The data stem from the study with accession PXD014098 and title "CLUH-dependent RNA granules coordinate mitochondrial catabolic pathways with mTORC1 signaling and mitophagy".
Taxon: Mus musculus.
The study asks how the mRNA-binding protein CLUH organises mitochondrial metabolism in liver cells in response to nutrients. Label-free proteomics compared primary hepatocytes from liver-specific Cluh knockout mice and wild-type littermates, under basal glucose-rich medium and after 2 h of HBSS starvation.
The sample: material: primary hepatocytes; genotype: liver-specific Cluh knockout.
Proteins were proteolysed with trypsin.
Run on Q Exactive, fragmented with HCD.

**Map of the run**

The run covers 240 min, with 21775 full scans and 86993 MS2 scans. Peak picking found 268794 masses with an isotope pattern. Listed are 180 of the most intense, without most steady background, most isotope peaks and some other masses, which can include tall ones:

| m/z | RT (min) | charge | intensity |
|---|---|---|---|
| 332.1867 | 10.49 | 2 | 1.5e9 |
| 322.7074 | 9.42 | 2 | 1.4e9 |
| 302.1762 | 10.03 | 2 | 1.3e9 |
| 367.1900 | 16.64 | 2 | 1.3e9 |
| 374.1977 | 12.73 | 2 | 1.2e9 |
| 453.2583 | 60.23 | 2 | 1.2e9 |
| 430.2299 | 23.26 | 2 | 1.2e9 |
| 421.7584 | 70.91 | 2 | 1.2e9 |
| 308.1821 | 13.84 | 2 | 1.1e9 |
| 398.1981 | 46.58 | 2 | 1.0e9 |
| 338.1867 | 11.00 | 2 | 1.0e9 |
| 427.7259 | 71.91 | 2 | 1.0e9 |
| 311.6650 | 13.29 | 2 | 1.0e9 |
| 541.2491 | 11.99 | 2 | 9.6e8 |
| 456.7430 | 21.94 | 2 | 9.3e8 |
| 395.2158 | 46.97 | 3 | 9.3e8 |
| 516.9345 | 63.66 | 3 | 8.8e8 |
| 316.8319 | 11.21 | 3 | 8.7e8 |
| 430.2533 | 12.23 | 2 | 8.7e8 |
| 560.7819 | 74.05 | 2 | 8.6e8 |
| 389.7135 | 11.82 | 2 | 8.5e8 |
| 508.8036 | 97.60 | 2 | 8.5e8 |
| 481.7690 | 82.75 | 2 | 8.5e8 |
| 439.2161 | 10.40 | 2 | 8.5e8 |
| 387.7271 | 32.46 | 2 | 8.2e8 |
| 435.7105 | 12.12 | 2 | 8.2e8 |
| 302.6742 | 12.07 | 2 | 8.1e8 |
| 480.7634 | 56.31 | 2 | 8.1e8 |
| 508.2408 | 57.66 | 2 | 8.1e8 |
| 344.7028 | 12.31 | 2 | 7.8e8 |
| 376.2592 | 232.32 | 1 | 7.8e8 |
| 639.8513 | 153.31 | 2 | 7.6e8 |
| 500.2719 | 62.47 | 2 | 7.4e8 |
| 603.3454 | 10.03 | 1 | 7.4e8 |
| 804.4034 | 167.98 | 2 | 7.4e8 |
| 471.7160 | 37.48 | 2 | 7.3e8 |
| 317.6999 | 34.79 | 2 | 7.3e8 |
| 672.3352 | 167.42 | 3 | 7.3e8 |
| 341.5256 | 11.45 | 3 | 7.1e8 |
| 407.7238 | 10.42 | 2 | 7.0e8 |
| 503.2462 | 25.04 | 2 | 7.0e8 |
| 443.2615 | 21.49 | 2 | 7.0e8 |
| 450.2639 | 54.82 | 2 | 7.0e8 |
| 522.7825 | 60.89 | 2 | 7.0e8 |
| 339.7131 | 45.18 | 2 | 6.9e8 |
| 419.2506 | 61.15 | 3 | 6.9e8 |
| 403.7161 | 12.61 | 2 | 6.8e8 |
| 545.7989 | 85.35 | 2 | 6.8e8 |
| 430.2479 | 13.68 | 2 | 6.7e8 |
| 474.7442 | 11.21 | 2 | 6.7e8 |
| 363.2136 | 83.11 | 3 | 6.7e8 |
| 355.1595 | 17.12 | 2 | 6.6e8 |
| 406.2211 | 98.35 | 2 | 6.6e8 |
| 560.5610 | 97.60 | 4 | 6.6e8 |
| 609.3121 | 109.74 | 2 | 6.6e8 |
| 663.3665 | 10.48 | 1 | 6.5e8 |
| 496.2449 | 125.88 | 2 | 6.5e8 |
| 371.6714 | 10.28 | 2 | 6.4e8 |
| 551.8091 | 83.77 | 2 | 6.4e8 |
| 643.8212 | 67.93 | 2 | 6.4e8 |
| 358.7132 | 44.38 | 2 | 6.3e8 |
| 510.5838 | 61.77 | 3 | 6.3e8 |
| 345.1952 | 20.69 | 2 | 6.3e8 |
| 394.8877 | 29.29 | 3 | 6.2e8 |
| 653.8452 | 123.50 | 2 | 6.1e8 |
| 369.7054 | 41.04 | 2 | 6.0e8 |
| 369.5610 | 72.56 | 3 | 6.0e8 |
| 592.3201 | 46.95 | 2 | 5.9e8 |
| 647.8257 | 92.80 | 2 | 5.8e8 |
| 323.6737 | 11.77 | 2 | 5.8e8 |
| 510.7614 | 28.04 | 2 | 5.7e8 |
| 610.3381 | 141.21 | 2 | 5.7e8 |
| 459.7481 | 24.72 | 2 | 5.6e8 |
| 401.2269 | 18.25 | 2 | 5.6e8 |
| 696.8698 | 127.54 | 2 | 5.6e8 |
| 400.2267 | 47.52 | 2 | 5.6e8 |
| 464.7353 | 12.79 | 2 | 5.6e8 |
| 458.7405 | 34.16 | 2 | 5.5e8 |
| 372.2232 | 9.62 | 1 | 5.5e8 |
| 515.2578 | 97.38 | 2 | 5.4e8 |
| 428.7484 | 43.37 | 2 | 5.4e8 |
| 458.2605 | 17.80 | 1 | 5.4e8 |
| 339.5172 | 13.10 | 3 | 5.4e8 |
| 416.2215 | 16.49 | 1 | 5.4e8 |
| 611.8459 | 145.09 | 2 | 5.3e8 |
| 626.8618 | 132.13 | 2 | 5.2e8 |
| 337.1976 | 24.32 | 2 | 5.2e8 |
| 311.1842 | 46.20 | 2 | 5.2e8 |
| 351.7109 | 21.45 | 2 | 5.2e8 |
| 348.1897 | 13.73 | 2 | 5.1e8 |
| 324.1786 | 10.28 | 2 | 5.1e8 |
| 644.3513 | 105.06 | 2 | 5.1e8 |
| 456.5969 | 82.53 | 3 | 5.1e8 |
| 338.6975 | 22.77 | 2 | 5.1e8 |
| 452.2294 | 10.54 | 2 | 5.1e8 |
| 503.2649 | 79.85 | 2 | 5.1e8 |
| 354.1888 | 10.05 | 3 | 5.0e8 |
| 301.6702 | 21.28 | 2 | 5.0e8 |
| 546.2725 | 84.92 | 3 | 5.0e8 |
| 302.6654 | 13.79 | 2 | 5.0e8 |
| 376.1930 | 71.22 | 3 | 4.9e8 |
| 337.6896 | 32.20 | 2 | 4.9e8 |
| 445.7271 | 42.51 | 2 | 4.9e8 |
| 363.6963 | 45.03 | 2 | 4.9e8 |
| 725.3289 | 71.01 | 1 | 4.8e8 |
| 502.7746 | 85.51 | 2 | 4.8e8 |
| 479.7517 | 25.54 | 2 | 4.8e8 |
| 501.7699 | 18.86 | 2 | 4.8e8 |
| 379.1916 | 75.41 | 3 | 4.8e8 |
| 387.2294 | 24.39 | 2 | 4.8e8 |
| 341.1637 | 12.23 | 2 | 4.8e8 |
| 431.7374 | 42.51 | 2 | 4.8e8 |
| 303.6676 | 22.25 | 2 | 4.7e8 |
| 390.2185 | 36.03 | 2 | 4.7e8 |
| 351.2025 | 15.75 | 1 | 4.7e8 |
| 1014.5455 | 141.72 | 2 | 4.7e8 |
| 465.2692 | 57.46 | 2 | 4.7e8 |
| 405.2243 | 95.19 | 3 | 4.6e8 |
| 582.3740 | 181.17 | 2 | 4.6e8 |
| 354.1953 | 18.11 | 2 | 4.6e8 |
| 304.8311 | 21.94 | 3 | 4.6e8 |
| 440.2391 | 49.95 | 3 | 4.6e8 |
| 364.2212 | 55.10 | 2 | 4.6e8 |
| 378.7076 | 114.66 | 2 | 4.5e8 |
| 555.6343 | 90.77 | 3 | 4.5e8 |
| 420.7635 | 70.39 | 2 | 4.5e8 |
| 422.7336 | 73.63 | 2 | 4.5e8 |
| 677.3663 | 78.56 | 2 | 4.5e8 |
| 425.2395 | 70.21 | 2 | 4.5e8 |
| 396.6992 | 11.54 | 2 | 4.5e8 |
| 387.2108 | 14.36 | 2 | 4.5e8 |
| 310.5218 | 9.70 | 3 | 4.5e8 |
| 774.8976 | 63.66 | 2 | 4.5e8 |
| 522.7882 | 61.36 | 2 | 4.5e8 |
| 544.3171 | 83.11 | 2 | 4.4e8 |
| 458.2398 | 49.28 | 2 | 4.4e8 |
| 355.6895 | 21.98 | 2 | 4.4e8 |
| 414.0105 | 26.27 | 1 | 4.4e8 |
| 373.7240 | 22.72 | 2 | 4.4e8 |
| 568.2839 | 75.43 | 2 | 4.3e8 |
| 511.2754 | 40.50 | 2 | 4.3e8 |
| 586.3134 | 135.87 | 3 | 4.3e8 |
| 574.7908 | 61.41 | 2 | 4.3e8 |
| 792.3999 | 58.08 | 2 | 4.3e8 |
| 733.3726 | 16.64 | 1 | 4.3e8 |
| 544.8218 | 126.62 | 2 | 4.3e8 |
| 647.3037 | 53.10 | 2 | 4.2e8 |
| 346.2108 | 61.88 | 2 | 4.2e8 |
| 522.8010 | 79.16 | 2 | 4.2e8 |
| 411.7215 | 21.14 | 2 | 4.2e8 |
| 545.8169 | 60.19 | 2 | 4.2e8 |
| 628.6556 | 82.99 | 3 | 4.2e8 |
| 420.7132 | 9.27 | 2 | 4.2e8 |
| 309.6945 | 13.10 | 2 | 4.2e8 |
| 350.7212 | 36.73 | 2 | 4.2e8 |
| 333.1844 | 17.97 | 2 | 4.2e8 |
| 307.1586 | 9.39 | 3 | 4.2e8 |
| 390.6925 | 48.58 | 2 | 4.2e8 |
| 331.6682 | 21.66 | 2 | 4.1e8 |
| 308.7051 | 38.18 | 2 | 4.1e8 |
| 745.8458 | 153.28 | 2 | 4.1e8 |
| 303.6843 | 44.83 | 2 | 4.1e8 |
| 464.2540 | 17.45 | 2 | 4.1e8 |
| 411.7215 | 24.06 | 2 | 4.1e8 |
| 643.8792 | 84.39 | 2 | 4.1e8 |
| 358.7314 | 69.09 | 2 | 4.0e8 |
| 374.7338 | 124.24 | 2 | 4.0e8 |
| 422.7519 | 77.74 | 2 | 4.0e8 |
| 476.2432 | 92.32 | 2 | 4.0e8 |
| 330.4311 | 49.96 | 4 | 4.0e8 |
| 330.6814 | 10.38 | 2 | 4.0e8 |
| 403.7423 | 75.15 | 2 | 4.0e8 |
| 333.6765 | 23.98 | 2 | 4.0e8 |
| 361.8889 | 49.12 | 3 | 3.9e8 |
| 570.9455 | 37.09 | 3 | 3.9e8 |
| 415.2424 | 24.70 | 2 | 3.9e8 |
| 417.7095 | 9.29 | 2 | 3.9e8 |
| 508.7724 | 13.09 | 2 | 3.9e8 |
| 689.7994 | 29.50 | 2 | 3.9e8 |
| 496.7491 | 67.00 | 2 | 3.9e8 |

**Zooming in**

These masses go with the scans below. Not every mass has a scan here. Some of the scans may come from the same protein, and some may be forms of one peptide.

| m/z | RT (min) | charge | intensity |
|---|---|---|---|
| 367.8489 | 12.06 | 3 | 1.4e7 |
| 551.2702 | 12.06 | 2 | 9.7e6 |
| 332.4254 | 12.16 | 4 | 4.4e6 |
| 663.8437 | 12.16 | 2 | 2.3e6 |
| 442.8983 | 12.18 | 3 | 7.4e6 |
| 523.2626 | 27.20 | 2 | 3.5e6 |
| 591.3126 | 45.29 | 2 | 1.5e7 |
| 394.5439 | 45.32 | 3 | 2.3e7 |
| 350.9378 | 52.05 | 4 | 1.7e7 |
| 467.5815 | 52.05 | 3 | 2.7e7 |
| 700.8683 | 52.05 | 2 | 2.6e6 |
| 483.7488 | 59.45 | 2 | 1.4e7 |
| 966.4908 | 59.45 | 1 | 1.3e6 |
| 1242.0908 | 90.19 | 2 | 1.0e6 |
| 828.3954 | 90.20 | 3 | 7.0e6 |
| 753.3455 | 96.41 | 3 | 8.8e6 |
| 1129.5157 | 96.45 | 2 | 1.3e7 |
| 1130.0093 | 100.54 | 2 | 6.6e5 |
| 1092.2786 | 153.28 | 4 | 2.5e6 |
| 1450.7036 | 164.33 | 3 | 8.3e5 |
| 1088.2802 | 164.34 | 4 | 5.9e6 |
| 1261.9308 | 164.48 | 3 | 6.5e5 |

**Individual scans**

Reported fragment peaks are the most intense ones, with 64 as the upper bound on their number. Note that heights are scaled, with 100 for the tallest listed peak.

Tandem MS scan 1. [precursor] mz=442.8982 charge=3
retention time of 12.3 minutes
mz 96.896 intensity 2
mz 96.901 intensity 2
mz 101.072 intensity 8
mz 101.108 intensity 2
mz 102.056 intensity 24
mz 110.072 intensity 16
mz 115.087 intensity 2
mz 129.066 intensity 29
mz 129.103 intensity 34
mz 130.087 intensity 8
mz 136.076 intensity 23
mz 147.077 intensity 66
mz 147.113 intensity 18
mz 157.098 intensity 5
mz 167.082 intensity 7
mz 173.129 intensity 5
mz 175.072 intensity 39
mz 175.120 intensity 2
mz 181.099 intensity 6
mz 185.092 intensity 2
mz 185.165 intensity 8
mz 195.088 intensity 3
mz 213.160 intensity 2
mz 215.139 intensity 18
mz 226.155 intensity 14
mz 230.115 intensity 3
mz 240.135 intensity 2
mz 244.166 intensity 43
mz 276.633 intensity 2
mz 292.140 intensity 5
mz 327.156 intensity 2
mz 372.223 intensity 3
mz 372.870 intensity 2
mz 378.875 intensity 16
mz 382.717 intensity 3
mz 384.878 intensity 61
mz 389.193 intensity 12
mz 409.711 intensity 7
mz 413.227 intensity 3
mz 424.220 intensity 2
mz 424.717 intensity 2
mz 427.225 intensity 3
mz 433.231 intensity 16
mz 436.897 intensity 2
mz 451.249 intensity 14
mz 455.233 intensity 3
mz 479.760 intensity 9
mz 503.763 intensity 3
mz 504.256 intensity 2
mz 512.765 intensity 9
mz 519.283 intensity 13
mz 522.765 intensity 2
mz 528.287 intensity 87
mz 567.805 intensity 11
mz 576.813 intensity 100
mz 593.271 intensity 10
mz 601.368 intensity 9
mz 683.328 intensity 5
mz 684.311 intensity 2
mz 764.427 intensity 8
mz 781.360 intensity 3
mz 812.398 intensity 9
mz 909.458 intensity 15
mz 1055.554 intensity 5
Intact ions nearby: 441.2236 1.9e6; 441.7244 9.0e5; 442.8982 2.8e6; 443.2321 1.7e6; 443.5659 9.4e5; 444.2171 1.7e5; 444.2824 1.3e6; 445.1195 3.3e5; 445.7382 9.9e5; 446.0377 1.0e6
Fragment annotation: 101.072: immonium Q; 101.108: immonium K; 110.072: immonium H; 129.103: y1-H2O; 130.087: y1-NH3; 136.076: immonium Y; 147.077: a2; 147.113: y1; 157.098: int SP-CO; 167.082: int SP-H2O; 175.072: b2; 185.092: int SP; 195.088: int GH; 226.155: y2-H2O; 230.115: int TQ; 244.166: y2; 292.140: int PGH; 382.717: y6^2; 384.878: y10^3; 389.193: int PPGH; 436.897: precursor-H2O^3; 451.249: y7^2; 479.760: y8^2; 519.283: y9-H2O^2; 528.287: y9^2; 567.805: y10-H2O^2; 576.813: y10^2; 601.368: y5; 684.311: int PGHYTQ; 764.427: y6
Suggested sequence: SSPPGHYTQKPK
ID confidence: 99%
From: OCIA domain-containing protein 1 (Ociad1, Q9CRD0)

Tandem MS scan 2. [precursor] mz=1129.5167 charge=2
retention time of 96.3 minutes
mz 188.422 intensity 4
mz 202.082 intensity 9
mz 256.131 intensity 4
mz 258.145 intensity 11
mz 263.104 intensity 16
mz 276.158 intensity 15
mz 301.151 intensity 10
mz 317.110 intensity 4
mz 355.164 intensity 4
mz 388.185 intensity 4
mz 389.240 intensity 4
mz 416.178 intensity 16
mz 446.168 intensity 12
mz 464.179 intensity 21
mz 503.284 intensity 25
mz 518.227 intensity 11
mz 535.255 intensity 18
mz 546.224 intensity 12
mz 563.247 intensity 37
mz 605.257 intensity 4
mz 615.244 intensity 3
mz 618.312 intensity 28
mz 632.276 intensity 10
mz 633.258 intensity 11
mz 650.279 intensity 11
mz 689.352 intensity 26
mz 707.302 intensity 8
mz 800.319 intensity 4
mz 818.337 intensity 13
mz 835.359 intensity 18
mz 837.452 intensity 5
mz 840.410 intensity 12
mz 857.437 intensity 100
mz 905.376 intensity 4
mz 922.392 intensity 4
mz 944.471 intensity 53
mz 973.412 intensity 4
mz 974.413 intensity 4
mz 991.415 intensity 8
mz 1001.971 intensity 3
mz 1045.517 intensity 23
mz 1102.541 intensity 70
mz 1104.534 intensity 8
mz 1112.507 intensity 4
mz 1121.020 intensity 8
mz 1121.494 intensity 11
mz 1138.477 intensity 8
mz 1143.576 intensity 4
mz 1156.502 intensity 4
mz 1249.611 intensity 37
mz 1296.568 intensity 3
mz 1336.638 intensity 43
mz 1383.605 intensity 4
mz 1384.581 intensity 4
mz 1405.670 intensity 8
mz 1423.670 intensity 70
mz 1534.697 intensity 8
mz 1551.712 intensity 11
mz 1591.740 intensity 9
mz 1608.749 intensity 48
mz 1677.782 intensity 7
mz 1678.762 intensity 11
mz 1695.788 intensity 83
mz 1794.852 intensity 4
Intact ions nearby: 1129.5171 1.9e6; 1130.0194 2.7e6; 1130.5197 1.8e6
Fragment annotation: 202.082: int SN; 256.131: int SPA; 258.145: y2-H2O; 263.104: b2; 276.158: y2; 301.151: int SNV; 317.110: int DSN; 355.164: int PAAD; 388.185: int SNVS; 389.240: y3; 416.178: int DSNV; 446.168: b4-H2O; 464.179: b4; 503.284: y4; 535.255: a5; 546.224: b5-NH3; 563.247: b5; 618.312: y5; 632.276: b6-H2O; 633.258: b6-NH3; 650.279: b6; 689.352: y6; 707.302: b7; 818.337: b8-NH3; 835.359: b8; 840.410: y8-NH3; 857.437: y8; 922.392: b9; 944.471: y9; 991.415: b10-H2O; 1045.517: y10; 1102.541: y11; 1138.477: b11-H2O; 1156.502: b11; 1249.611: y12; 1336.638: y13; 1384.581: b14-NH3; 1405.670: y14-H2O; 1423.670: y14; 1534.697: y15-NH3; 1591.740: y16-NH3; 1608.749: y16; 1677.782: y17-H2O; 1678.762: y17-NH3; 1695.788: y17; 1794.852: y18
Suggested sequence: FDSNVSGQSSFGTSPAADNIEK
ID confidence: 99%
From: OCIA domain-containing protein 1 (Ociad1, Q9CRD0)

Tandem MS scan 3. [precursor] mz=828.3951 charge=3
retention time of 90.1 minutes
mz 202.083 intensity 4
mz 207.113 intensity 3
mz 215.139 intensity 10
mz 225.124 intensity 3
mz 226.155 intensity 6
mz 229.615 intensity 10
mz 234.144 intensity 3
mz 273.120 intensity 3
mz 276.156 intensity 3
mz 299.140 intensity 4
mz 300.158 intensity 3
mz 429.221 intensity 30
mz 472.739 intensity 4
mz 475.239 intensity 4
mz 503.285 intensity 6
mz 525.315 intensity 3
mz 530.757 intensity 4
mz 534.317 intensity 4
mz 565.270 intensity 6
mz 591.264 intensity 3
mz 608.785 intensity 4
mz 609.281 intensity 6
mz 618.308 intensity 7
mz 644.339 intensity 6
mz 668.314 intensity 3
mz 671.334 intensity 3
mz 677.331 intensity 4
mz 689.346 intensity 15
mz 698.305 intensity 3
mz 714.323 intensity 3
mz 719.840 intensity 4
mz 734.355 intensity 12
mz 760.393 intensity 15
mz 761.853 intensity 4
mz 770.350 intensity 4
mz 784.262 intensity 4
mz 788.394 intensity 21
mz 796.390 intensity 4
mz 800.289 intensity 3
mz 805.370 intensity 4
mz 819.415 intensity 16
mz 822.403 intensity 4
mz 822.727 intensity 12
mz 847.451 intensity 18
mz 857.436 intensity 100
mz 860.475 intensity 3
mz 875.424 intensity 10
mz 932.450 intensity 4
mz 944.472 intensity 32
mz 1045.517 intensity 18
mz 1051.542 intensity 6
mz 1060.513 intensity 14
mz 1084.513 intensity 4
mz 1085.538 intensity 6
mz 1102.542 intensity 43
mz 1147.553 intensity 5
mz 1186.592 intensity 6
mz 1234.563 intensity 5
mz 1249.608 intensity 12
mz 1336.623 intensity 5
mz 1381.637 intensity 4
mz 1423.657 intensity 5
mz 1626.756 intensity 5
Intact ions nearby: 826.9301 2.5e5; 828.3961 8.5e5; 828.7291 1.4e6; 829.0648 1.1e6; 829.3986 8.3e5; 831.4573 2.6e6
Compared with scan 2, this peptide measures about 225.14 Da heavier. Shared peaks include scan 2's y6, y8, y9, y10, y11, y12, y13 and y14. Shifted by that mass: scan 2's b5 to 788.394 (b7 here), b6 to 875.424 (b8 here), b7 to 932.450 (b9 here), b8 to 1060.513 (b10 here), b9 to 1147.553 (b11 here).
Fragment annotation: 202.083: int SN; 226.155: b2; 273.120: int SGQ; 276.156: y2; 429.221: y8^2; 472.739: y9^2; 503.285: y4; 530.757: b10^2; 565.270: b11-H2O^2; 608.785: b12-H2O^2; 609.281: b12-NH3^2; 618.308: y5; 671.334: y6-H2O; 689.346: y6; 719.840: b14^2; 760.393: y7; 761.853: b15-NH3^2; 770.350: b15^2; 788.394: b7; 805.370: b16-NH3^2; 822.403: precursor-H2O^3; 822.727: precursor-NH3^3; 857.436: y8; 875.424: b8; 932.450: b9; 944.472: y9; 1045.517: y10; 1060.513: b10; 1084.513: y11-H2O; 1102.542: y11; 1147.553: b11; 1234.563: b12; 1249.608: y12; 1336.623: y13; 1381.637: b13; 1423.657: y14; 1626.756: b16
Suggested sequence: PKFDSNVSGQSSFGTSPAADNIEK
ID confidence: 99%
From: OCIA domain-containing protein 1 (Ociad1, Q9CRD0)

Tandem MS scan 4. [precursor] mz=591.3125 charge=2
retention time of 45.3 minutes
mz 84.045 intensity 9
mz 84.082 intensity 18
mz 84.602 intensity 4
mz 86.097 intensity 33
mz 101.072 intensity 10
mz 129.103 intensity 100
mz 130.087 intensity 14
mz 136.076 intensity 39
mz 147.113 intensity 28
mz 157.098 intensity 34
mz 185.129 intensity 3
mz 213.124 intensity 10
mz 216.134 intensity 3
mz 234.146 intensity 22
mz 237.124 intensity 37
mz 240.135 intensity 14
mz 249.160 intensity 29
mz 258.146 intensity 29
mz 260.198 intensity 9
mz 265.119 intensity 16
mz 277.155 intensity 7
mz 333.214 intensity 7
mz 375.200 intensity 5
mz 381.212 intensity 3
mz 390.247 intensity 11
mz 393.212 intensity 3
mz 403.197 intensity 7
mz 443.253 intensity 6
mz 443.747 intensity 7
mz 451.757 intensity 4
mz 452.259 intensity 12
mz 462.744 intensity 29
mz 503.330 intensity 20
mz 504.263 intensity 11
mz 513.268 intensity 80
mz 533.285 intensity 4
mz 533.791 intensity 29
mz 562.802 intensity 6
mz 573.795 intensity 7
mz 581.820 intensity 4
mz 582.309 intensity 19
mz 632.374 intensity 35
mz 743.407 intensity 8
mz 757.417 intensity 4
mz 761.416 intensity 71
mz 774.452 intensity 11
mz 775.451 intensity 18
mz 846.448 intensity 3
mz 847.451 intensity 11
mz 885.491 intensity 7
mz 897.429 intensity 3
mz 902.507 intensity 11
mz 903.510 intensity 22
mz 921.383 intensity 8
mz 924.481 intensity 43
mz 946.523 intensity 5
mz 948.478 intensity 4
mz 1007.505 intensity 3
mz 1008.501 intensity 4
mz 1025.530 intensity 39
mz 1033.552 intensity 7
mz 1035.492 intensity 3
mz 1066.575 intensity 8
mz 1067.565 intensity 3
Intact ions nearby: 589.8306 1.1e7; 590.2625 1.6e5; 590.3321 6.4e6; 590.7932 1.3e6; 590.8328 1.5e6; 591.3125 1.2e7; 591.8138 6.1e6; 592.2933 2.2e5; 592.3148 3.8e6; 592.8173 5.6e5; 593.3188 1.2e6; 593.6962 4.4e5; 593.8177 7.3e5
Fragment annotation: 84.045: immonium E-H2O; 84.082: immonium K-NH3; 86.097: immonium L/I; 129.103: a2; 130.087: y1-NH3; 136.076: immonium Y; 147.113: y1; 157.098: b2; 216.134: y2-H2O; 234.146: y2; 237.124: int TY-CO; 240.135: b3-H2O; 258.146: b3; 265.119: int TY; 381.212: y6^2; 390.247: y3; 403.197: b4-H2O; 462.744: y7^2; 503.330: y4; 504.263: y8-H2O^2; 513.268: y8^2; 562.802: y9^2; 582.309: precursor-H2O^2; 632.374: y5; 743.407: y6-H2O; 761.416: y6; 924.481: y7; 948.478: b8; 1008.501: y8-NH3; 1025.530: y8
Suggested sequence: GVTYEELRSK
ID confidence: 99%
From: OCIA domain-containing protein 1 (Ociad1, Q9CRD0)
Probably mixed in: IYQGIRDVSK/2 at m/z 589.83, with 277.155: b2; 333.214: y3; 774.452: y7; 846.448: b7; 902.507: y8

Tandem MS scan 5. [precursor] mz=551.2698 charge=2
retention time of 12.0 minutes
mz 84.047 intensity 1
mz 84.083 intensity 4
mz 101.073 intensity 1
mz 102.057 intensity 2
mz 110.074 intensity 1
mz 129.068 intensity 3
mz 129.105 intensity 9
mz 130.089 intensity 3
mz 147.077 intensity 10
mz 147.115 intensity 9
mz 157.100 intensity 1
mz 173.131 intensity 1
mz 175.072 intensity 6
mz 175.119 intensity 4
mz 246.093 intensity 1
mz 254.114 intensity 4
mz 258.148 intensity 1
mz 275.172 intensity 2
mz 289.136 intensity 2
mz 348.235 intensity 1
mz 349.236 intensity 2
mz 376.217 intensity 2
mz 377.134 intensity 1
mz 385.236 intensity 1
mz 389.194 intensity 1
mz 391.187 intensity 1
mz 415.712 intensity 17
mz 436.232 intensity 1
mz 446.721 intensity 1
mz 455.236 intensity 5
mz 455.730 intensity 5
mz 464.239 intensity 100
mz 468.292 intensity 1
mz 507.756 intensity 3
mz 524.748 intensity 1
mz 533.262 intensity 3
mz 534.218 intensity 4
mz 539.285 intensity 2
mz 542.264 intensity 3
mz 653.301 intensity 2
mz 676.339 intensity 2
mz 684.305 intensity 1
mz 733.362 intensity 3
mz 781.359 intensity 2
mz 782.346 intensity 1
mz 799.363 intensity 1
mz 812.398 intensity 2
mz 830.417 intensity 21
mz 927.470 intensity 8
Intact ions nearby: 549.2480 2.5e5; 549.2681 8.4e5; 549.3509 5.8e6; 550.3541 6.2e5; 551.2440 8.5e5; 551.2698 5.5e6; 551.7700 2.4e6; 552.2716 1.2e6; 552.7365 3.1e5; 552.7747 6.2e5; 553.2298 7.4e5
Relative to scan 1, the neutral mass is about 225.15 Da lighter. The peaks in common include that scan's b2 and y1. Shifted by that mass, divided by the ion's charge: that scan's y5 to 376.217 (y3 here), y6 to 539.285 (y4 here), y9^2 to 415.712 (y7^2 here), y10^2 to 464.239 (y8^2 here).
Fragment annotation: 110.074: immonium H; 130.089: y1-NH3; 147.077: a2; 147.115: y1; 175.072: b2; 254.114: b3-H2O; 258.148: y2-NH3; 275.172: y2; 376.217: y3; 389.194: int PPGH; 415.712: y7^2; 455.236: y8-H2O^2; 455.730: y8-NH3^2; 464.239: y8^2; 507.756: y9^2; 539.285: y4; 542.264: precursor-H2O^2; 653.301: int PPGHYT; 676.339: y5; 733.362: y6; 812.398: y7-H2O; 830.417: y7; 927.470: y8
Suggested sequence: SSPPGHYTQK
ID confidence: 99%
From: OCIA domain-containing protein 1 (Ociad1, Q9CRD0)

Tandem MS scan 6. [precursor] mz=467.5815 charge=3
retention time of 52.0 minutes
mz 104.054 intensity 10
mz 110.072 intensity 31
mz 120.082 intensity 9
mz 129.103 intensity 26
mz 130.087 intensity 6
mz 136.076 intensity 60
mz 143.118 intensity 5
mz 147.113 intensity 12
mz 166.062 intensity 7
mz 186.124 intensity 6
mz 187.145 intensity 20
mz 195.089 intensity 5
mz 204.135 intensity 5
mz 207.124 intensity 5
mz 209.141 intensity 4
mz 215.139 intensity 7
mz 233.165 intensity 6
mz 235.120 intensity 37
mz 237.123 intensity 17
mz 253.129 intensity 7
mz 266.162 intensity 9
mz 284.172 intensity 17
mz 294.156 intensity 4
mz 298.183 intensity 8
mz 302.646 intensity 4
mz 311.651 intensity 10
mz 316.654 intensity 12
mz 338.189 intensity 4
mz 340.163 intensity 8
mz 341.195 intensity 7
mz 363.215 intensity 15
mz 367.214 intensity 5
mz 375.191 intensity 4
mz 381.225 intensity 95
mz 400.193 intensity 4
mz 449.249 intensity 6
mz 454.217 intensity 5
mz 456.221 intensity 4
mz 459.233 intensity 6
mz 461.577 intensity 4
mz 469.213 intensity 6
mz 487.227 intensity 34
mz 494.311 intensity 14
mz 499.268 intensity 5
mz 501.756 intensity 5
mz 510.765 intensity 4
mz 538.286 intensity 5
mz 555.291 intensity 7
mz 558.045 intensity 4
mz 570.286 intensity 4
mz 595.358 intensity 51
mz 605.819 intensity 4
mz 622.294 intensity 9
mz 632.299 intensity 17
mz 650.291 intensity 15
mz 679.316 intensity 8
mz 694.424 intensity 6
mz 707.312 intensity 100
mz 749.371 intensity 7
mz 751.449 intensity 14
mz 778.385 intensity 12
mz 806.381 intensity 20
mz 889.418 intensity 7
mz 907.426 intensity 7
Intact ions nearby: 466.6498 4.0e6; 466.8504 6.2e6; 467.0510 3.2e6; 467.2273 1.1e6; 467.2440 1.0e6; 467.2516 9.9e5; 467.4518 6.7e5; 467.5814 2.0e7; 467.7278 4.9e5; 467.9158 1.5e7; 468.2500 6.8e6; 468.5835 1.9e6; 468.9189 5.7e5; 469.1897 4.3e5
Fragment annotation: 110.072: immonium H; 129.103: y1-H2O; 130.087: y1-NH3; 136.076: immonium Y; 147.113: y1; 187.145: int TL-CO; 207.124: int PH-CO; 215.139: int TL; 235.120: int PH; 266.162: y2-H2O; 284.172: y2; 298.183: y5^2; 363.215: y3-H2O; 381.225: y3; 400.193: b3; 449.249: y8-NH3^2; 454.217: b8^2; 459.233: a4; 461.577: precursor-H2O^3; 469.213: b4-H2O; 487.227: b4; 494.311: y4; 501.756: b9-H2O^2; 510.765: b9^2; 595.358: y5; 622.294: a5; 650.291: b5; 679.316: a6; 694.424: y6; 707.312: b6; 751.449: y7; 778.385: a7; 806.381: b7; 889.418: b8-H2O; 907.426: b8
Suggested sequence: NRESYGVTLPHK
ID confidence: 99%
From: OCIA domain-containing protein 1 (Ociad1, Q9CRD0)
Probably mixed in: TYVRDKPHVNVGTIGHVDHGK/5 at m/z 466.65, with 204.135: y2; 341.195: y3; 456.221: y4; 555.291: y5; 749.371: y7

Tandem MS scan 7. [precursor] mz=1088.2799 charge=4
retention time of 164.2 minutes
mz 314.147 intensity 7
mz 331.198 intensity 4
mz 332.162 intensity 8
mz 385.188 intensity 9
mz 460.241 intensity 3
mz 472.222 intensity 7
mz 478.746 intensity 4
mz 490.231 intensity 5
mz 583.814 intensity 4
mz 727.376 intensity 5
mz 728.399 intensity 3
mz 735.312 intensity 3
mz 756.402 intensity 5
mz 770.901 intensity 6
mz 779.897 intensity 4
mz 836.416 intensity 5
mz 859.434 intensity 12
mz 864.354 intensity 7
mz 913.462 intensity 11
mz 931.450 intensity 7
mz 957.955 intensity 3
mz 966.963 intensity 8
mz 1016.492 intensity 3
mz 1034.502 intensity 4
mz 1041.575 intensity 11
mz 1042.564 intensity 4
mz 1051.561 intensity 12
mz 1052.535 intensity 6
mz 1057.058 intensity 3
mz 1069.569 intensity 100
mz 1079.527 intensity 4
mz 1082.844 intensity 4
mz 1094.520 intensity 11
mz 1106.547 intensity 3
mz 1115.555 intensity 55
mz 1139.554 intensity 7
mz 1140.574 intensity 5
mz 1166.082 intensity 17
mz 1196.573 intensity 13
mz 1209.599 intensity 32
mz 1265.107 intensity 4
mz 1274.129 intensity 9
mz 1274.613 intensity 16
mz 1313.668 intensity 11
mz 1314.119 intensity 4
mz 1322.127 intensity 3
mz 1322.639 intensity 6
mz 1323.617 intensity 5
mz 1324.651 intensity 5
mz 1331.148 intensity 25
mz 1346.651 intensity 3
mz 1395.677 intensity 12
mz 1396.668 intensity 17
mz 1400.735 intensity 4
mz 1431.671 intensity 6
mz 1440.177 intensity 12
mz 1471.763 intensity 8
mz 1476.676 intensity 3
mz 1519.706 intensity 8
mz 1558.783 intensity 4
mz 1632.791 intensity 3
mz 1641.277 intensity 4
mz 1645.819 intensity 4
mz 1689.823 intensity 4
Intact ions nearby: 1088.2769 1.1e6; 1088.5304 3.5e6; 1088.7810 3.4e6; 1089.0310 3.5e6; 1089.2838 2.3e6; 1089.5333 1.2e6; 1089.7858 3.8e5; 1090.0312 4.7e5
Fragment annotation: 331.198: y3; 332.162: int PFS; 460.241: y4; 478.746: b8^2; 490.231: int PFSAS; 583.814: b10^2; 727.376: b13-H2O^2; 756.402: int PRYEPI; 770.901: b14-H2O^2; 779.897: b14^2; 836.416: b15-H2O^2; 859.434: b7; 913.462: y8; 931.450: y17^2; 957.955: b17-H2O^2; 966.963: b17^2; 1016.492: y19^2; 1041.575: a9; 1051.561: b9-H2O; 1052.535: b9-NH3; 1069.569: b9; 1094.520: y31^3; 1106.547: y21-H2O^2; 1115.555: y21^2; 1139.554: y10; 1166.082: y22^2; 1196.573: y11; 1209.599: y23^2; 1265.107: y24-H2O^2; 1274.129: y24^2; 1313.668: b11; 1322.127: y25-H2O^2; 1322.639: y25-NH3^2; 1324.651: y12; 1331.148: y25^2; 1395.677: y13; 1396.668: y26^2; 1400.735: b12; 1431.671: y27-NH3^2; 1440.177: y27^2; 1471.763: b13; 1558.783: b14; 1641.277: y31^2; 1645.819: y15; 1689.823: b15
Suggested sequence: EALPRYEPIPFSASMNESTPTGITDHIAQGPEPNLEESPK
ID confidence: 99%
From: OCIA domain-containing protein 1 (Ociad1, Q9CRD0)

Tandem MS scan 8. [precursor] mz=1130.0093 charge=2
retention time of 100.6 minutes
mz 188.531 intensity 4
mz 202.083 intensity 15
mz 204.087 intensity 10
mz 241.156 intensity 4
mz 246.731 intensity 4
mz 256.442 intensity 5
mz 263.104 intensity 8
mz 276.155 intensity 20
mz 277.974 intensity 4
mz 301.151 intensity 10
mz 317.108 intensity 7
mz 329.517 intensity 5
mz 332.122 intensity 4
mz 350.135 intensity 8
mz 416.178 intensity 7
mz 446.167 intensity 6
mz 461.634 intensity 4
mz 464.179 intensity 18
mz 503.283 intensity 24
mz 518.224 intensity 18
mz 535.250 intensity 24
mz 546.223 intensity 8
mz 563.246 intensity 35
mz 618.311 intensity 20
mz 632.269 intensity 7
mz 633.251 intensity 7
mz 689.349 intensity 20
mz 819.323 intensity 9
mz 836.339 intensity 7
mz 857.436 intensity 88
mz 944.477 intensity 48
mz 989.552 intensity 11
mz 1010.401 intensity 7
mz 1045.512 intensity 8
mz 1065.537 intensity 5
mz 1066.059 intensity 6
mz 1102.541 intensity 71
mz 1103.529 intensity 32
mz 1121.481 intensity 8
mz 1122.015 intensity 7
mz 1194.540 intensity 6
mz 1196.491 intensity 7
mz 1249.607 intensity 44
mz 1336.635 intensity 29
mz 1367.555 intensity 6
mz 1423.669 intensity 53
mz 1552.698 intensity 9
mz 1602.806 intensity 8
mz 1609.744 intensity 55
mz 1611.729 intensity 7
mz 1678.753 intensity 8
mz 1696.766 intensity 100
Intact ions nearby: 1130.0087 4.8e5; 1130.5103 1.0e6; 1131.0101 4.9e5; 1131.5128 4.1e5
Relative to scan 2, this peptide measures about 0.99 Da heavier. Shared peaks include scan 2's y6, y8, y9, y10, y11, y12, y13 and y14. Shifted by that mass: scan 2's b8 to 836.339, y16 to 1609.744, y17 to 1696.766.
Fragment annotation: 202.083: int SN; 263.104: b2; 276.155: y2; 301.151: int SNV; 317.108: int DSN; 332.122: b3-H2O; 350.135: b3; 416.178: int DSNV; 446.167: b4-H2O; 464.179: b4; 503.283: y4; 535.250: a5; 546.223: b5-NH3; 563.246: b5; 618.311: y5; 632.269: b6-H2O; 633.251: b6-NH3; 689.349: y6; 819.323: b8-NH3; 836.339: b8; 857.436: y8; 944.477: y9; 1010.401: b10; 1045.512: y10; 1102.541: y11; 1121.481: precursor-NH3^2; 1196.491: b12-H2O; 1249.607: y12; 1336.635: y13; 1423.669: y14; 1552.698: y15; 1609.744: y16; 1678.753: y17-H2O; 1696.766: y17
Suggested sequence: FDSNVSGQ(+0.98)SSFGTSPAADNIEK
ID confidence: 98%
From: OCIA domain-containing protein 1 (Ociad1, Q9CRD0)

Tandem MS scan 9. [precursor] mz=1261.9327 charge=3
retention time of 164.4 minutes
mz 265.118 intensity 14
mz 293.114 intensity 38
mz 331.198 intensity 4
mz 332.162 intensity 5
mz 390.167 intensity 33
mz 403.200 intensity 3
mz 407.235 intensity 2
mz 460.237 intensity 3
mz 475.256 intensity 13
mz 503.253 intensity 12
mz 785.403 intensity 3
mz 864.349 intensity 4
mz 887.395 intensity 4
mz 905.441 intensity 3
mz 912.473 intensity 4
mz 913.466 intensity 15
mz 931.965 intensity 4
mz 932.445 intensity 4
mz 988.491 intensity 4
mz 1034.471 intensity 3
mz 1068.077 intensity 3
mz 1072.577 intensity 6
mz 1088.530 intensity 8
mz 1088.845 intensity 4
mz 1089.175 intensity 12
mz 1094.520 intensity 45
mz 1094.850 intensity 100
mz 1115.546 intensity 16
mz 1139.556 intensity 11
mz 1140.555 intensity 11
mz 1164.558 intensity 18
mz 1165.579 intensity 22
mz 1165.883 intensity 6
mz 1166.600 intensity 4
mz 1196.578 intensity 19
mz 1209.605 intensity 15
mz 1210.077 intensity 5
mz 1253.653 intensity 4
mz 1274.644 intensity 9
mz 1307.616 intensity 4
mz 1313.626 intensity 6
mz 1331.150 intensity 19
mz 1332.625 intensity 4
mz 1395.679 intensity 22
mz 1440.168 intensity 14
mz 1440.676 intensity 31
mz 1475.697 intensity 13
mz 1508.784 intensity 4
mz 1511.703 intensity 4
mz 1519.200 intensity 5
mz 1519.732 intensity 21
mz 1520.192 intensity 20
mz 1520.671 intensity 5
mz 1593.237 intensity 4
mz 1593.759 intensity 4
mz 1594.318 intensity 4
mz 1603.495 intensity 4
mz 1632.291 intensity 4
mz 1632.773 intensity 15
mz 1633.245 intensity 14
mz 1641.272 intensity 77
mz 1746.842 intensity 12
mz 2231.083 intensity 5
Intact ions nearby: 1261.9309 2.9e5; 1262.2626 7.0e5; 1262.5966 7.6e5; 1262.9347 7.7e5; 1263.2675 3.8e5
Relative to scan 7, this peptide measures about 566.31 Da lighter. Shared peaks include that scan's y10, y11, y13, y21^2, y23^2, y25^2, y27^2 and y31^2. Moved by the same mass: that scan's b7 to 293.114 (b2 here), b9 to 503.253 (b4 here), b13 to 905.441 (b8 here).
Fragment annotation: 265.118: a2; 293.114: b2; 331.198: y3; 332.162: int PFS; 390.167: b3; 403.200: int PFSA; 460.237: y4; 475.256: a4; 503.253: b4; 905.441: b8; 913.466: y8; 1115.546: y21^2; 1139.556: y10; 1140.555: y10 M+1; 1164.558: y33^3; 1196.578: y11; 1209.605: y23^2; 1307.616: y12-NH3; 1331.150: y25^2; 1395.679: y13; 1440.168: y27^2; 1440.676: y27^2 M+1; 1475.697: y28^2; 1508.784: y14; 1519.200: y29^2; 1632.291: y31-H2O^2; 1632.773: y31-NH3^2; 1641.272: y31^2
Suggested sequence: YEPIPFSASMNESTPTGITDHIAQGPEPNLEESPK
ID confidence: 90%
From: OCIA domain-containing protein 1 (Ociad1, Q9CRD0)

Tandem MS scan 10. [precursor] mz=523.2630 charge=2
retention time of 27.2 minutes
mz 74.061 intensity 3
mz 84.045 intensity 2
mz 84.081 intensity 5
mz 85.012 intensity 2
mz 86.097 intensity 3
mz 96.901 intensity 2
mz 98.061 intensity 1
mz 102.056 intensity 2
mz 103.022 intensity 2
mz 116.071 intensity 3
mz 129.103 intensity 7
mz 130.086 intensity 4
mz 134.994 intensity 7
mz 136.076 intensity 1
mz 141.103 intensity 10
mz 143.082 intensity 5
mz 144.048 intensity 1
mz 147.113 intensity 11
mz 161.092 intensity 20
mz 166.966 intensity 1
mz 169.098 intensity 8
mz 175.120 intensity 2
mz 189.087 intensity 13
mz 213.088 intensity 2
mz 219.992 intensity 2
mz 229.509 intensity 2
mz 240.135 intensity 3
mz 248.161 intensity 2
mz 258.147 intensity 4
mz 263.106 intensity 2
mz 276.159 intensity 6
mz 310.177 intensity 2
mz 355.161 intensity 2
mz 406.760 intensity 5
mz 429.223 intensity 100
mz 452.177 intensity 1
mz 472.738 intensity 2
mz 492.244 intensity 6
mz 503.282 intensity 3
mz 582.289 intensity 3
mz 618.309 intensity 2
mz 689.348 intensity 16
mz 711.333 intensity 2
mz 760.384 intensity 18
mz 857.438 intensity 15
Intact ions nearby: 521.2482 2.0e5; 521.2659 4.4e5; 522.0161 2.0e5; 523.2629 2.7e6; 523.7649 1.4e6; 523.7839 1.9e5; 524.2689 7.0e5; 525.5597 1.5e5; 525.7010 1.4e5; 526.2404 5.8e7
Against scan 2, the neutral mass is about 1212.51 Da lighter. The peaks in common include scan 2's y2, y4, y5, y6 and y8.
Fragment annotation: 74.061: a1; 84.045: immonium E-H2O; 84.081: immonium K-NH3; 86.097: immonium L/I; 102.056: immonium E; 129.103: y1-H2O; 130.086: y1-NH3; 141.103: int PA-CO; 143.082: int AA; 147.113: y1; 161.092: a2; 169.098: int PA; 189.087: b2; 240.135: int PAA; 258.147: a3; 276.159: y2; 355.161: int PAAD; 429.223: y8^2; 472.738: y9^2; 503.282: y4; 582.289: int PAADNI; 618.309: y5; 689.348: y6; 760.384: y7; 857.438: y8
Suggested sequence: TSPAADNIEK
ID confidence: 99%
From: OCIA domain-containing protein 1 (Ociad1, Q9CRD0)

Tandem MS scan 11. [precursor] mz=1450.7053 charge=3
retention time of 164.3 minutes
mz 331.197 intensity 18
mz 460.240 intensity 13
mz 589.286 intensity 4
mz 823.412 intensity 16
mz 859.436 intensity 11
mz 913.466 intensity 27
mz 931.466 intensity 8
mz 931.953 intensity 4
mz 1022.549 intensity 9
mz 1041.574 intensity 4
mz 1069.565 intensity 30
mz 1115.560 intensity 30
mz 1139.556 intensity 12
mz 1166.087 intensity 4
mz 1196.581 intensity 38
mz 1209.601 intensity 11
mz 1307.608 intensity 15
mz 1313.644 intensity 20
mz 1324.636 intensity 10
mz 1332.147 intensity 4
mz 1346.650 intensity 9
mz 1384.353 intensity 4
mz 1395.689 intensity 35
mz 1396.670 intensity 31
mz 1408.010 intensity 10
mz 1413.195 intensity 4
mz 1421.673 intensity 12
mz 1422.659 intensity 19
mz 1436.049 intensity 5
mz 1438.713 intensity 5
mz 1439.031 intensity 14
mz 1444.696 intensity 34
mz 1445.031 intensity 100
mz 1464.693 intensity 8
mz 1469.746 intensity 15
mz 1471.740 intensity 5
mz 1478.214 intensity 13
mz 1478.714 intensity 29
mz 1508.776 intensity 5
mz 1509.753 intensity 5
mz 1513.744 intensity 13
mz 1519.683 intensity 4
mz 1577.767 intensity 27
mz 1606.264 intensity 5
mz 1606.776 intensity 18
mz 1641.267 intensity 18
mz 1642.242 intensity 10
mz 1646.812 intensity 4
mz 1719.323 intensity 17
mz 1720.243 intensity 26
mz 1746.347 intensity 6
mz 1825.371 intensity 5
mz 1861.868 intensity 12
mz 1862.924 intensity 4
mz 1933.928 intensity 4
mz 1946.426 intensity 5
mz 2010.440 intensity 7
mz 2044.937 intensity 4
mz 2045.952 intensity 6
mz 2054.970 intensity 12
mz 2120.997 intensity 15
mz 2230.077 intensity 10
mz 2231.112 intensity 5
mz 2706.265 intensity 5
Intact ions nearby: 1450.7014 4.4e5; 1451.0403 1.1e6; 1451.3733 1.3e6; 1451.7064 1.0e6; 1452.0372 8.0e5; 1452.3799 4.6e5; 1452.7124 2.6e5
The same neutral mass as scan 7, in a different charge state and at about the same time. The peaks in common include that scan's y12, y13, y17^2, y21^2, y22^2, y23^2, y26^2 and y31^2.
Fragment annotation: 331.197: y3; 460.240: y4; 589.286: y5; 823.412: y15^2; 859.436: b7; 913.466: y8; 931.466: y17^2; 1041.574: a9; 1069.565: b9; 1115.560: y21^2; 1139.556: y10; 1166.087: y22^2; 1196.581: y11; 1209.601: y23^2; 1307.608: y12-NH3; 1324.636: y12; 1395.689: y13; 1396.670: y26^2; 1421.673: b26^2; 1444.696: precursor-H2O^3; 1445.031: precursor-NH3^3; 1471.740: b13; 1478.214: b27^2; 1478.714: b27^2 M+1; 1508.776: y14; 1513.744: b28^2; 1577.767: b29^2; 1606.264: b30^2; 1606.776: b30^2 M+1; 1641.267: y31^2; 1719.323: b32^2; 1746.347: y33^2; 1861.868: y17; 2010.440: b37^2; 2044.937: b38-H2O^2; 2120.997: b19; 2230.077: y21
Suggested sequence: EALPRYEPIPFSASMNESTPTGITDHIAQGPEPNLEESPK
ID confidence: 90%
From: OCIA domain-containing protein 1 (Ociad1, Q9CRD0)

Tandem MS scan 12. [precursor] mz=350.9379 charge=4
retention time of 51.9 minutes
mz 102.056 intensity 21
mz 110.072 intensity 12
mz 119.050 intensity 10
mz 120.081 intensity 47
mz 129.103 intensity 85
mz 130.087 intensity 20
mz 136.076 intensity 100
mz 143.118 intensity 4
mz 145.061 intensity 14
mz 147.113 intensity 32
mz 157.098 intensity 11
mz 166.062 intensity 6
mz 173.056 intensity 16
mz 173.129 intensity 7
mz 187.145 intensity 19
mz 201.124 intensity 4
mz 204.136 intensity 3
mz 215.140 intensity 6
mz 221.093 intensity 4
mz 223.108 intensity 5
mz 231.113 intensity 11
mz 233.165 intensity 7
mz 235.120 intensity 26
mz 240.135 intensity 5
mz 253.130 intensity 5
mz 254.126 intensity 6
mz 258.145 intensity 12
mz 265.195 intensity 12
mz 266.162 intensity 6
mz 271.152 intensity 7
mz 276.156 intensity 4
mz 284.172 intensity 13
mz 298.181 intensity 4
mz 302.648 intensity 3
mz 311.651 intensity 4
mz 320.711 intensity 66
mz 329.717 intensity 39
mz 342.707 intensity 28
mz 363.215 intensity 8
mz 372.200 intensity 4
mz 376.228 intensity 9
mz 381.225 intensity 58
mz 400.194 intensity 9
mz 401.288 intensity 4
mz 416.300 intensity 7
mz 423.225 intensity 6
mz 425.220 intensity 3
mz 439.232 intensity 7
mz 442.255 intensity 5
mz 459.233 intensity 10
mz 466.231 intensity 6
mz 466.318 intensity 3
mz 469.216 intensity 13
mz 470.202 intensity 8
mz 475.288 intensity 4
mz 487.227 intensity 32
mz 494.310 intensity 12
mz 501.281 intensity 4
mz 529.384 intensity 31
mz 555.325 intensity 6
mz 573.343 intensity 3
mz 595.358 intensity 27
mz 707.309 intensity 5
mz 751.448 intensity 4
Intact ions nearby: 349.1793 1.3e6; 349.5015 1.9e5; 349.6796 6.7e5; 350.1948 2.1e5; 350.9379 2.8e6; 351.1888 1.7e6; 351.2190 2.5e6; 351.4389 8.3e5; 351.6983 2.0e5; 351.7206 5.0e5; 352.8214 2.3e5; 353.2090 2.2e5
The same neutral mass as scan 6, in a different charge state and at about the same time. Shared peaks include that scan's b6, y1, y2, y3, y4, y5, y5^2 and y7.
Fragment annotation: 102.056: immonium E; 110.072: immonium H; 129.103: y1-H2O; 130.087: y1-NH3; 136.076: immonium Y; 147.113: y1; 240.135: int GVT-H2O; 254.126: b2-NH3; 258.145: int GVT; 266.162: y2-H2O; 271.152: b2; 284.172: y2; 298.181: y5^2; 363.215: y3-H2O; 372.200: a3; 376.228: y7^2; 381.225: y3; 400.194: b3; 459.233: a4; 469.216: b4-H2O; 470.202: b4-NH3; 487.227: b4; 494.310: y4; 501.281: y9^2; 595.358: y5; 707.309: b6; 751.448: y7
Suggested sequence: NRESYGVTLPHK
ID confidence: 99%
From: OCIA domain-containing protein 1 (Ociad1, Q9CRD0)

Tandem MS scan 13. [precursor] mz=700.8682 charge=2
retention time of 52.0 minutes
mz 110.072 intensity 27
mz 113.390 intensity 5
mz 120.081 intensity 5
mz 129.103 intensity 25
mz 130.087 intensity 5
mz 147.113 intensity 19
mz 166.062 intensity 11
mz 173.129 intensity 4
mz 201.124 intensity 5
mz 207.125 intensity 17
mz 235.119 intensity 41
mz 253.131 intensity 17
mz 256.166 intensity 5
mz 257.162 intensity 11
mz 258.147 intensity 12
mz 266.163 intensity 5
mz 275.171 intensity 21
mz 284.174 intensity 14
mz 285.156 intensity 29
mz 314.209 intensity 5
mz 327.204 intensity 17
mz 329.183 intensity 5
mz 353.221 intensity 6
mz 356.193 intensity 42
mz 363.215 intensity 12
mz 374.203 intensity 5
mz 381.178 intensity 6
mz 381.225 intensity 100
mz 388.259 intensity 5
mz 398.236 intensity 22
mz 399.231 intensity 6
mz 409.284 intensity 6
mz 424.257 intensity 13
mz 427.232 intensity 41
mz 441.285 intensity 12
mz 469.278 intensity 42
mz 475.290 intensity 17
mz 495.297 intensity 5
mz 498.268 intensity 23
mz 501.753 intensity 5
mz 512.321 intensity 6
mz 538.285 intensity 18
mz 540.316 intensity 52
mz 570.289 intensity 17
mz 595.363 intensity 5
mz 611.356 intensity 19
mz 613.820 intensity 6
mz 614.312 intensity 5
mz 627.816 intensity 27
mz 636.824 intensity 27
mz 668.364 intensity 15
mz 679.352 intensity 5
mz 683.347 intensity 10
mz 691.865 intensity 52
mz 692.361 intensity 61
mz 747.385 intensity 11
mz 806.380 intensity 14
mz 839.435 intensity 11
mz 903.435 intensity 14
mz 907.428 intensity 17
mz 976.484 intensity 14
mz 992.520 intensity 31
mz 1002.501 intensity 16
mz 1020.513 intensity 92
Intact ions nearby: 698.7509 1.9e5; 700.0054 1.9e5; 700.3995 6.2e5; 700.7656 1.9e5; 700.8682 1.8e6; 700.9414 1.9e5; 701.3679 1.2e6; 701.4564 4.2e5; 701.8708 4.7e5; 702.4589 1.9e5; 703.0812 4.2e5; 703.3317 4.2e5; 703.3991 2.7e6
Same neutral mass as scan 12, in a different charge state and at about the same time. The peaks in common include that scan's y1, y2, y3 and y5.
Fragment annotation: 110.072: immonium H; 129.103: y1-H2O; 130.087: y1-NH3; 147.113: y1; 258.147: int GVT; 266.163: y2-H2O; 284.174: y2; 314.209: int VTL; 363.215: y3-H2O; 381.225: y3; 501.753: b9-H2O^2; 595.363: y5; 627.816: b11^2; 691.865: precursor-H2O^2; 692.361: precursor-NH3^2; 806.380: b7; 907.428: b8; 992.520: a9; 1002.501: b9-H2O; 1020.513: b9
Suggested sequence: NRESYGVTLPHK
ID confidence: 90%
From: OCIA domain-containing protein 1 (Ociad1, Q9CRD0)

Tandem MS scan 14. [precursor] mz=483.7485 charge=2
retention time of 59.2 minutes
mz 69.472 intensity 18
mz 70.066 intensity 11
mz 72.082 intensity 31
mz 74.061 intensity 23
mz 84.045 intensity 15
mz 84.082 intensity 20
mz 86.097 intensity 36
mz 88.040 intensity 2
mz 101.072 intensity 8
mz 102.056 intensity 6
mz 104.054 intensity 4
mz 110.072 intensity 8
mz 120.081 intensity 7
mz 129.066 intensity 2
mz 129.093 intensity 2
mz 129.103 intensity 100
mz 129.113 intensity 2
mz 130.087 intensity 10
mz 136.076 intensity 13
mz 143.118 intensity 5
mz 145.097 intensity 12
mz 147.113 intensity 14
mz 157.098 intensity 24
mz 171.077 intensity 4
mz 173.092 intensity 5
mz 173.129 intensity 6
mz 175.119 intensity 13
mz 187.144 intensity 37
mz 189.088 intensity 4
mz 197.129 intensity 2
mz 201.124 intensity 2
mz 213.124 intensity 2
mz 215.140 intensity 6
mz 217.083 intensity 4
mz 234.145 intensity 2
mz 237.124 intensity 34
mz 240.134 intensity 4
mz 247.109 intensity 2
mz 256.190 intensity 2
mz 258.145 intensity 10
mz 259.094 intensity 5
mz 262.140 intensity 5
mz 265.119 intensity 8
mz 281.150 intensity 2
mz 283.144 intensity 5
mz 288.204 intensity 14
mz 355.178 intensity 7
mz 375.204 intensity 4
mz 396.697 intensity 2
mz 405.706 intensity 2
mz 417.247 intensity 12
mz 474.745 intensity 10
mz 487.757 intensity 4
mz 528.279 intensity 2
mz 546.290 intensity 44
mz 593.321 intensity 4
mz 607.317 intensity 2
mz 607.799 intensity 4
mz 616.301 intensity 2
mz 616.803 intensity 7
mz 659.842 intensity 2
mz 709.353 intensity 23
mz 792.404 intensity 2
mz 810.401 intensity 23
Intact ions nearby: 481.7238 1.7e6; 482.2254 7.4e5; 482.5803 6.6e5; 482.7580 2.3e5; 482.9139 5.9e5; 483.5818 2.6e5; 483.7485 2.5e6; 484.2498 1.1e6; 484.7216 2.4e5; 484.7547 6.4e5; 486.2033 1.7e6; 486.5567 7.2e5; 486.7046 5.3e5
Relative to scan 4, this peptide measures about 215.13 Da lighter. Shared peaks include scan 4's b2 and b3. Moved by the same mass: scan 4's y3 to 175.119 (y1 here), y4 to 288.204 (y2 here), y5 to 417.247 (y3 here), y6 to 546.290 (y4 here), y7 to 709.353 (y5 here).
Fragment annotation: 72.082: immonium V; 74.061: immonium T; 84.045: immonium E-H2O; 86.097: immonium L/I; 102.056: immonium E; 129.103: a2; 129.113: immonium R; 136.076: immonium Y; 157.098: b2; 173.129: int VT-CO; 175.119: y1; 201.124: int VT; 237.124: int TY-CO; 240.134: b3-H2O; 247.109: int TY-H2O; 258.145: b3; 259.094: int EE; 265.119: int TY; 288.204: y2; 355.178: y5^2; 396.697: y6-H2O^2; 405.706: y6^2; 417.247: y3; 474.745: precursor-H2O^2; 528.279: y4-H2O; 546.290: y4; 709.353: y5; 810.401: y6
Suggested sequence: GVTYEELR
ID confidence: 99%
From: OCIA domain-containing protein 1 (Ociad1, Q9CRD0)

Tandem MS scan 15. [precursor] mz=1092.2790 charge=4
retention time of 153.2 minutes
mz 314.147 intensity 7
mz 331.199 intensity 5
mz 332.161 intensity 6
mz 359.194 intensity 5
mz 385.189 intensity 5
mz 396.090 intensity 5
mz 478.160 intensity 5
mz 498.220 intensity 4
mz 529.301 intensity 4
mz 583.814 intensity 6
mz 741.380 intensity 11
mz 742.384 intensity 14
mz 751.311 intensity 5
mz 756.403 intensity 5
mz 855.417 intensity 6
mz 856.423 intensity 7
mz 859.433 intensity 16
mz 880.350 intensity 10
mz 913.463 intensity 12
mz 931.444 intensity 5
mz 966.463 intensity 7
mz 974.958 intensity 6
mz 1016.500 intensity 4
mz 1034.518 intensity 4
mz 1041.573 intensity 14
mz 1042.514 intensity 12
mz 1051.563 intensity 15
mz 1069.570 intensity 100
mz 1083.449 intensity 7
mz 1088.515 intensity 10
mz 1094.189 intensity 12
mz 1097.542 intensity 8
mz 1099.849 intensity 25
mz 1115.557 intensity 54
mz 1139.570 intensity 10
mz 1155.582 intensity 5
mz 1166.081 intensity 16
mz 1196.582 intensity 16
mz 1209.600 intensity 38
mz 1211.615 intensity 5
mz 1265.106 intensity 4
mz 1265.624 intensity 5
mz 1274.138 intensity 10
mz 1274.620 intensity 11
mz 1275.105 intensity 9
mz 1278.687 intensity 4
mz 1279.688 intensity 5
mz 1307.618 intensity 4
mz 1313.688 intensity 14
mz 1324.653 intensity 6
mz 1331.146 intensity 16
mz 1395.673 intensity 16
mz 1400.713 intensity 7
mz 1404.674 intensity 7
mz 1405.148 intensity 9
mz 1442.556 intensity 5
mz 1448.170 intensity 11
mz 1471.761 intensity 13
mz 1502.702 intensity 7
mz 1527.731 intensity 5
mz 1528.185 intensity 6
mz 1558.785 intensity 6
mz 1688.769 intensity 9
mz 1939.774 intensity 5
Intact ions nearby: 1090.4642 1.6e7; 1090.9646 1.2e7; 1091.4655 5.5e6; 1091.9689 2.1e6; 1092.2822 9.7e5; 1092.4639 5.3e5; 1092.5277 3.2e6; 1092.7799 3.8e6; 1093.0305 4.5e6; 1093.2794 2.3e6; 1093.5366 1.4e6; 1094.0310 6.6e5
Relative to scan 11, this peptide measures about 15.99 Da heavier. Shared peaks include that scan's y8, y10, y11, y12, y13, y21^2, y22^2 and y23^2. Shifted by that mass, divided by the ion's charge: scan 11's y26^2 to 1404.674.
Fragment annotation: 331.199: y3; 332.161: int PFS; 478.160: int SM(+15.99)NE; 583.814: b10^2; 756.403: int PRYEPI; 859.433: b7; 913.463: y8; 931.444: y17^2; 966.463: b17-NH3^2; 974.958: b17^2; 1016.500: y19^2; 1041.573: a9; 1042.514: y9; 1051.563: b9-H2O; 1069.570: b9; 1099.849: y31^3; 1115.557: y21^2; 1139.570: y10; 1166.081: y22^2; 1196.582: y11; 1209.600: y23^2; 1265.106: y24-H2O^2; 1265.624: y24-NH3^2; 1274.138: y24^2; 1307.618: y12-NH3; 1313.688: b11; 1324.653: y12; 1331.146: y25^2; 1395.673: y13; 1400.713: b12; 1404.674: y26^2; 1448.170: y27^2; 1471.761: b13; 1558.785: b14; 1688.769: b15-NH3
Suggested sequence: EALPRYEPIPFSASM(+15.99)NESTPTGITDHIAQGPEPNLEESPK
ID confidence: 99%
From: OCIA domain-containing protein 1 (Ociad1, Q9CRD0)

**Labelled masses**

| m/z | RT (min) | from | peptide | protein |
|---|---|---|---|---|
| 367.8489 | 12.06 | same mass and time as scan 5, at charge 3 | SSPPGHYTQK | Ociad1 |
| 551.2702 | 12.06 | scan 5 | SSPPGHYTQK | Ociad1 |
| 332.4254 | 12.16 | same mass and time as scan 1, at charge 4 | SSPPGHYTQKPK | Ociad1 |
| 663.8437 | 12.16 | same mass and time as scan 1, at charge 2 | SSPPGHYTQKPK | Ociad1 |
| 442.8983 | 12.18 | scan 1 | SSPPGHYTQKPK | Ociad1 |
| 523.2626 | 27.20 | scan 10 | TSPAADNIEK | Ociad1 |
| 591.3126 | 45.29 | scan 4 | GVTYEELRSK | Ociad1 |
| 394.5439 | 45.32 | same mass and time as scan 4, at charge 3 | GVTYEELRSK | Ociad1 |
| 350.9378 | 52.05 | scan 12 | NRESYGVTLPHK | Ociad1 |
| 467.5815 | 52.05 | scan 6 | NRESYGVTLPHK | Ociad1 |
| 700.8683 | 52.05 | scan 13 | NRESYGVTLPHK | Ociad1 |
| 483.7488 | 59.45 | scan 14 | GVTYEELR | Ociad1 |
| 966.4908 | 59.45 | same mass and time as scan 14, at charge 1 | GVTYEELR | Ociad1 |
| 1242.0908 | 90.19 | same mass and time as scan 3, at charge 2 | PKFDSNVSGQSSFGTSPAADNIEK | Ociad1 |
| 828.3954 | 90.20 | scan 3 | PKFDSNVSGQSSFGTSPAADNIEK | Ociad1 |
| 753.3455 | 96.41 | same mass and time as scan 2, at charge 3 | FDSNVSGQSSFGTSPAADNIEK | Ociad1 |
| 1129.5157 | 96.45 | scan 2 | FDSNVSGQSSFGTSPAADNIEK | Ociad1 |
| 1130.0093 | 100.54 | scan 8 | FDSNVSGQ(+0.98)SSFGTSPAADNIEK | Ociad1 |
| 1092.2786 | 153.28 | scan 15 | EALPRYEPIPFSASM(+15.99)NESTPTGITDHIAQGPEPNLEESPK | Ociad1 |
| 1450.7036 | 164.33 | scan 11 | EALPRYEPIPFSASMNESTPTGITDHIAQGPEPNLEESPK | Ociad1 |
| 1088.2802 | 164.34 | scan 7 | EALPRYEPIPFSASMNESTPTGITDHIAQGPEPNLEESPK | Ociad1 |
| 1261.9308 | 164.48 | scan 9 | YEPIPFSASMNESTPTGITDHIAQGPEPNLEESPK | Ociad1 |

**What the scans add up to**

- Scans 1, 2, 3, 4, 5, 6, 7, 8, 9, 10, 11, 12, 13, 14 and 15: 10 peptides of OCIA domain-containing protein 1 (Ociad1, Q9CRD0). These scans cover residues 122-195 and 198-219 of its 247 residues.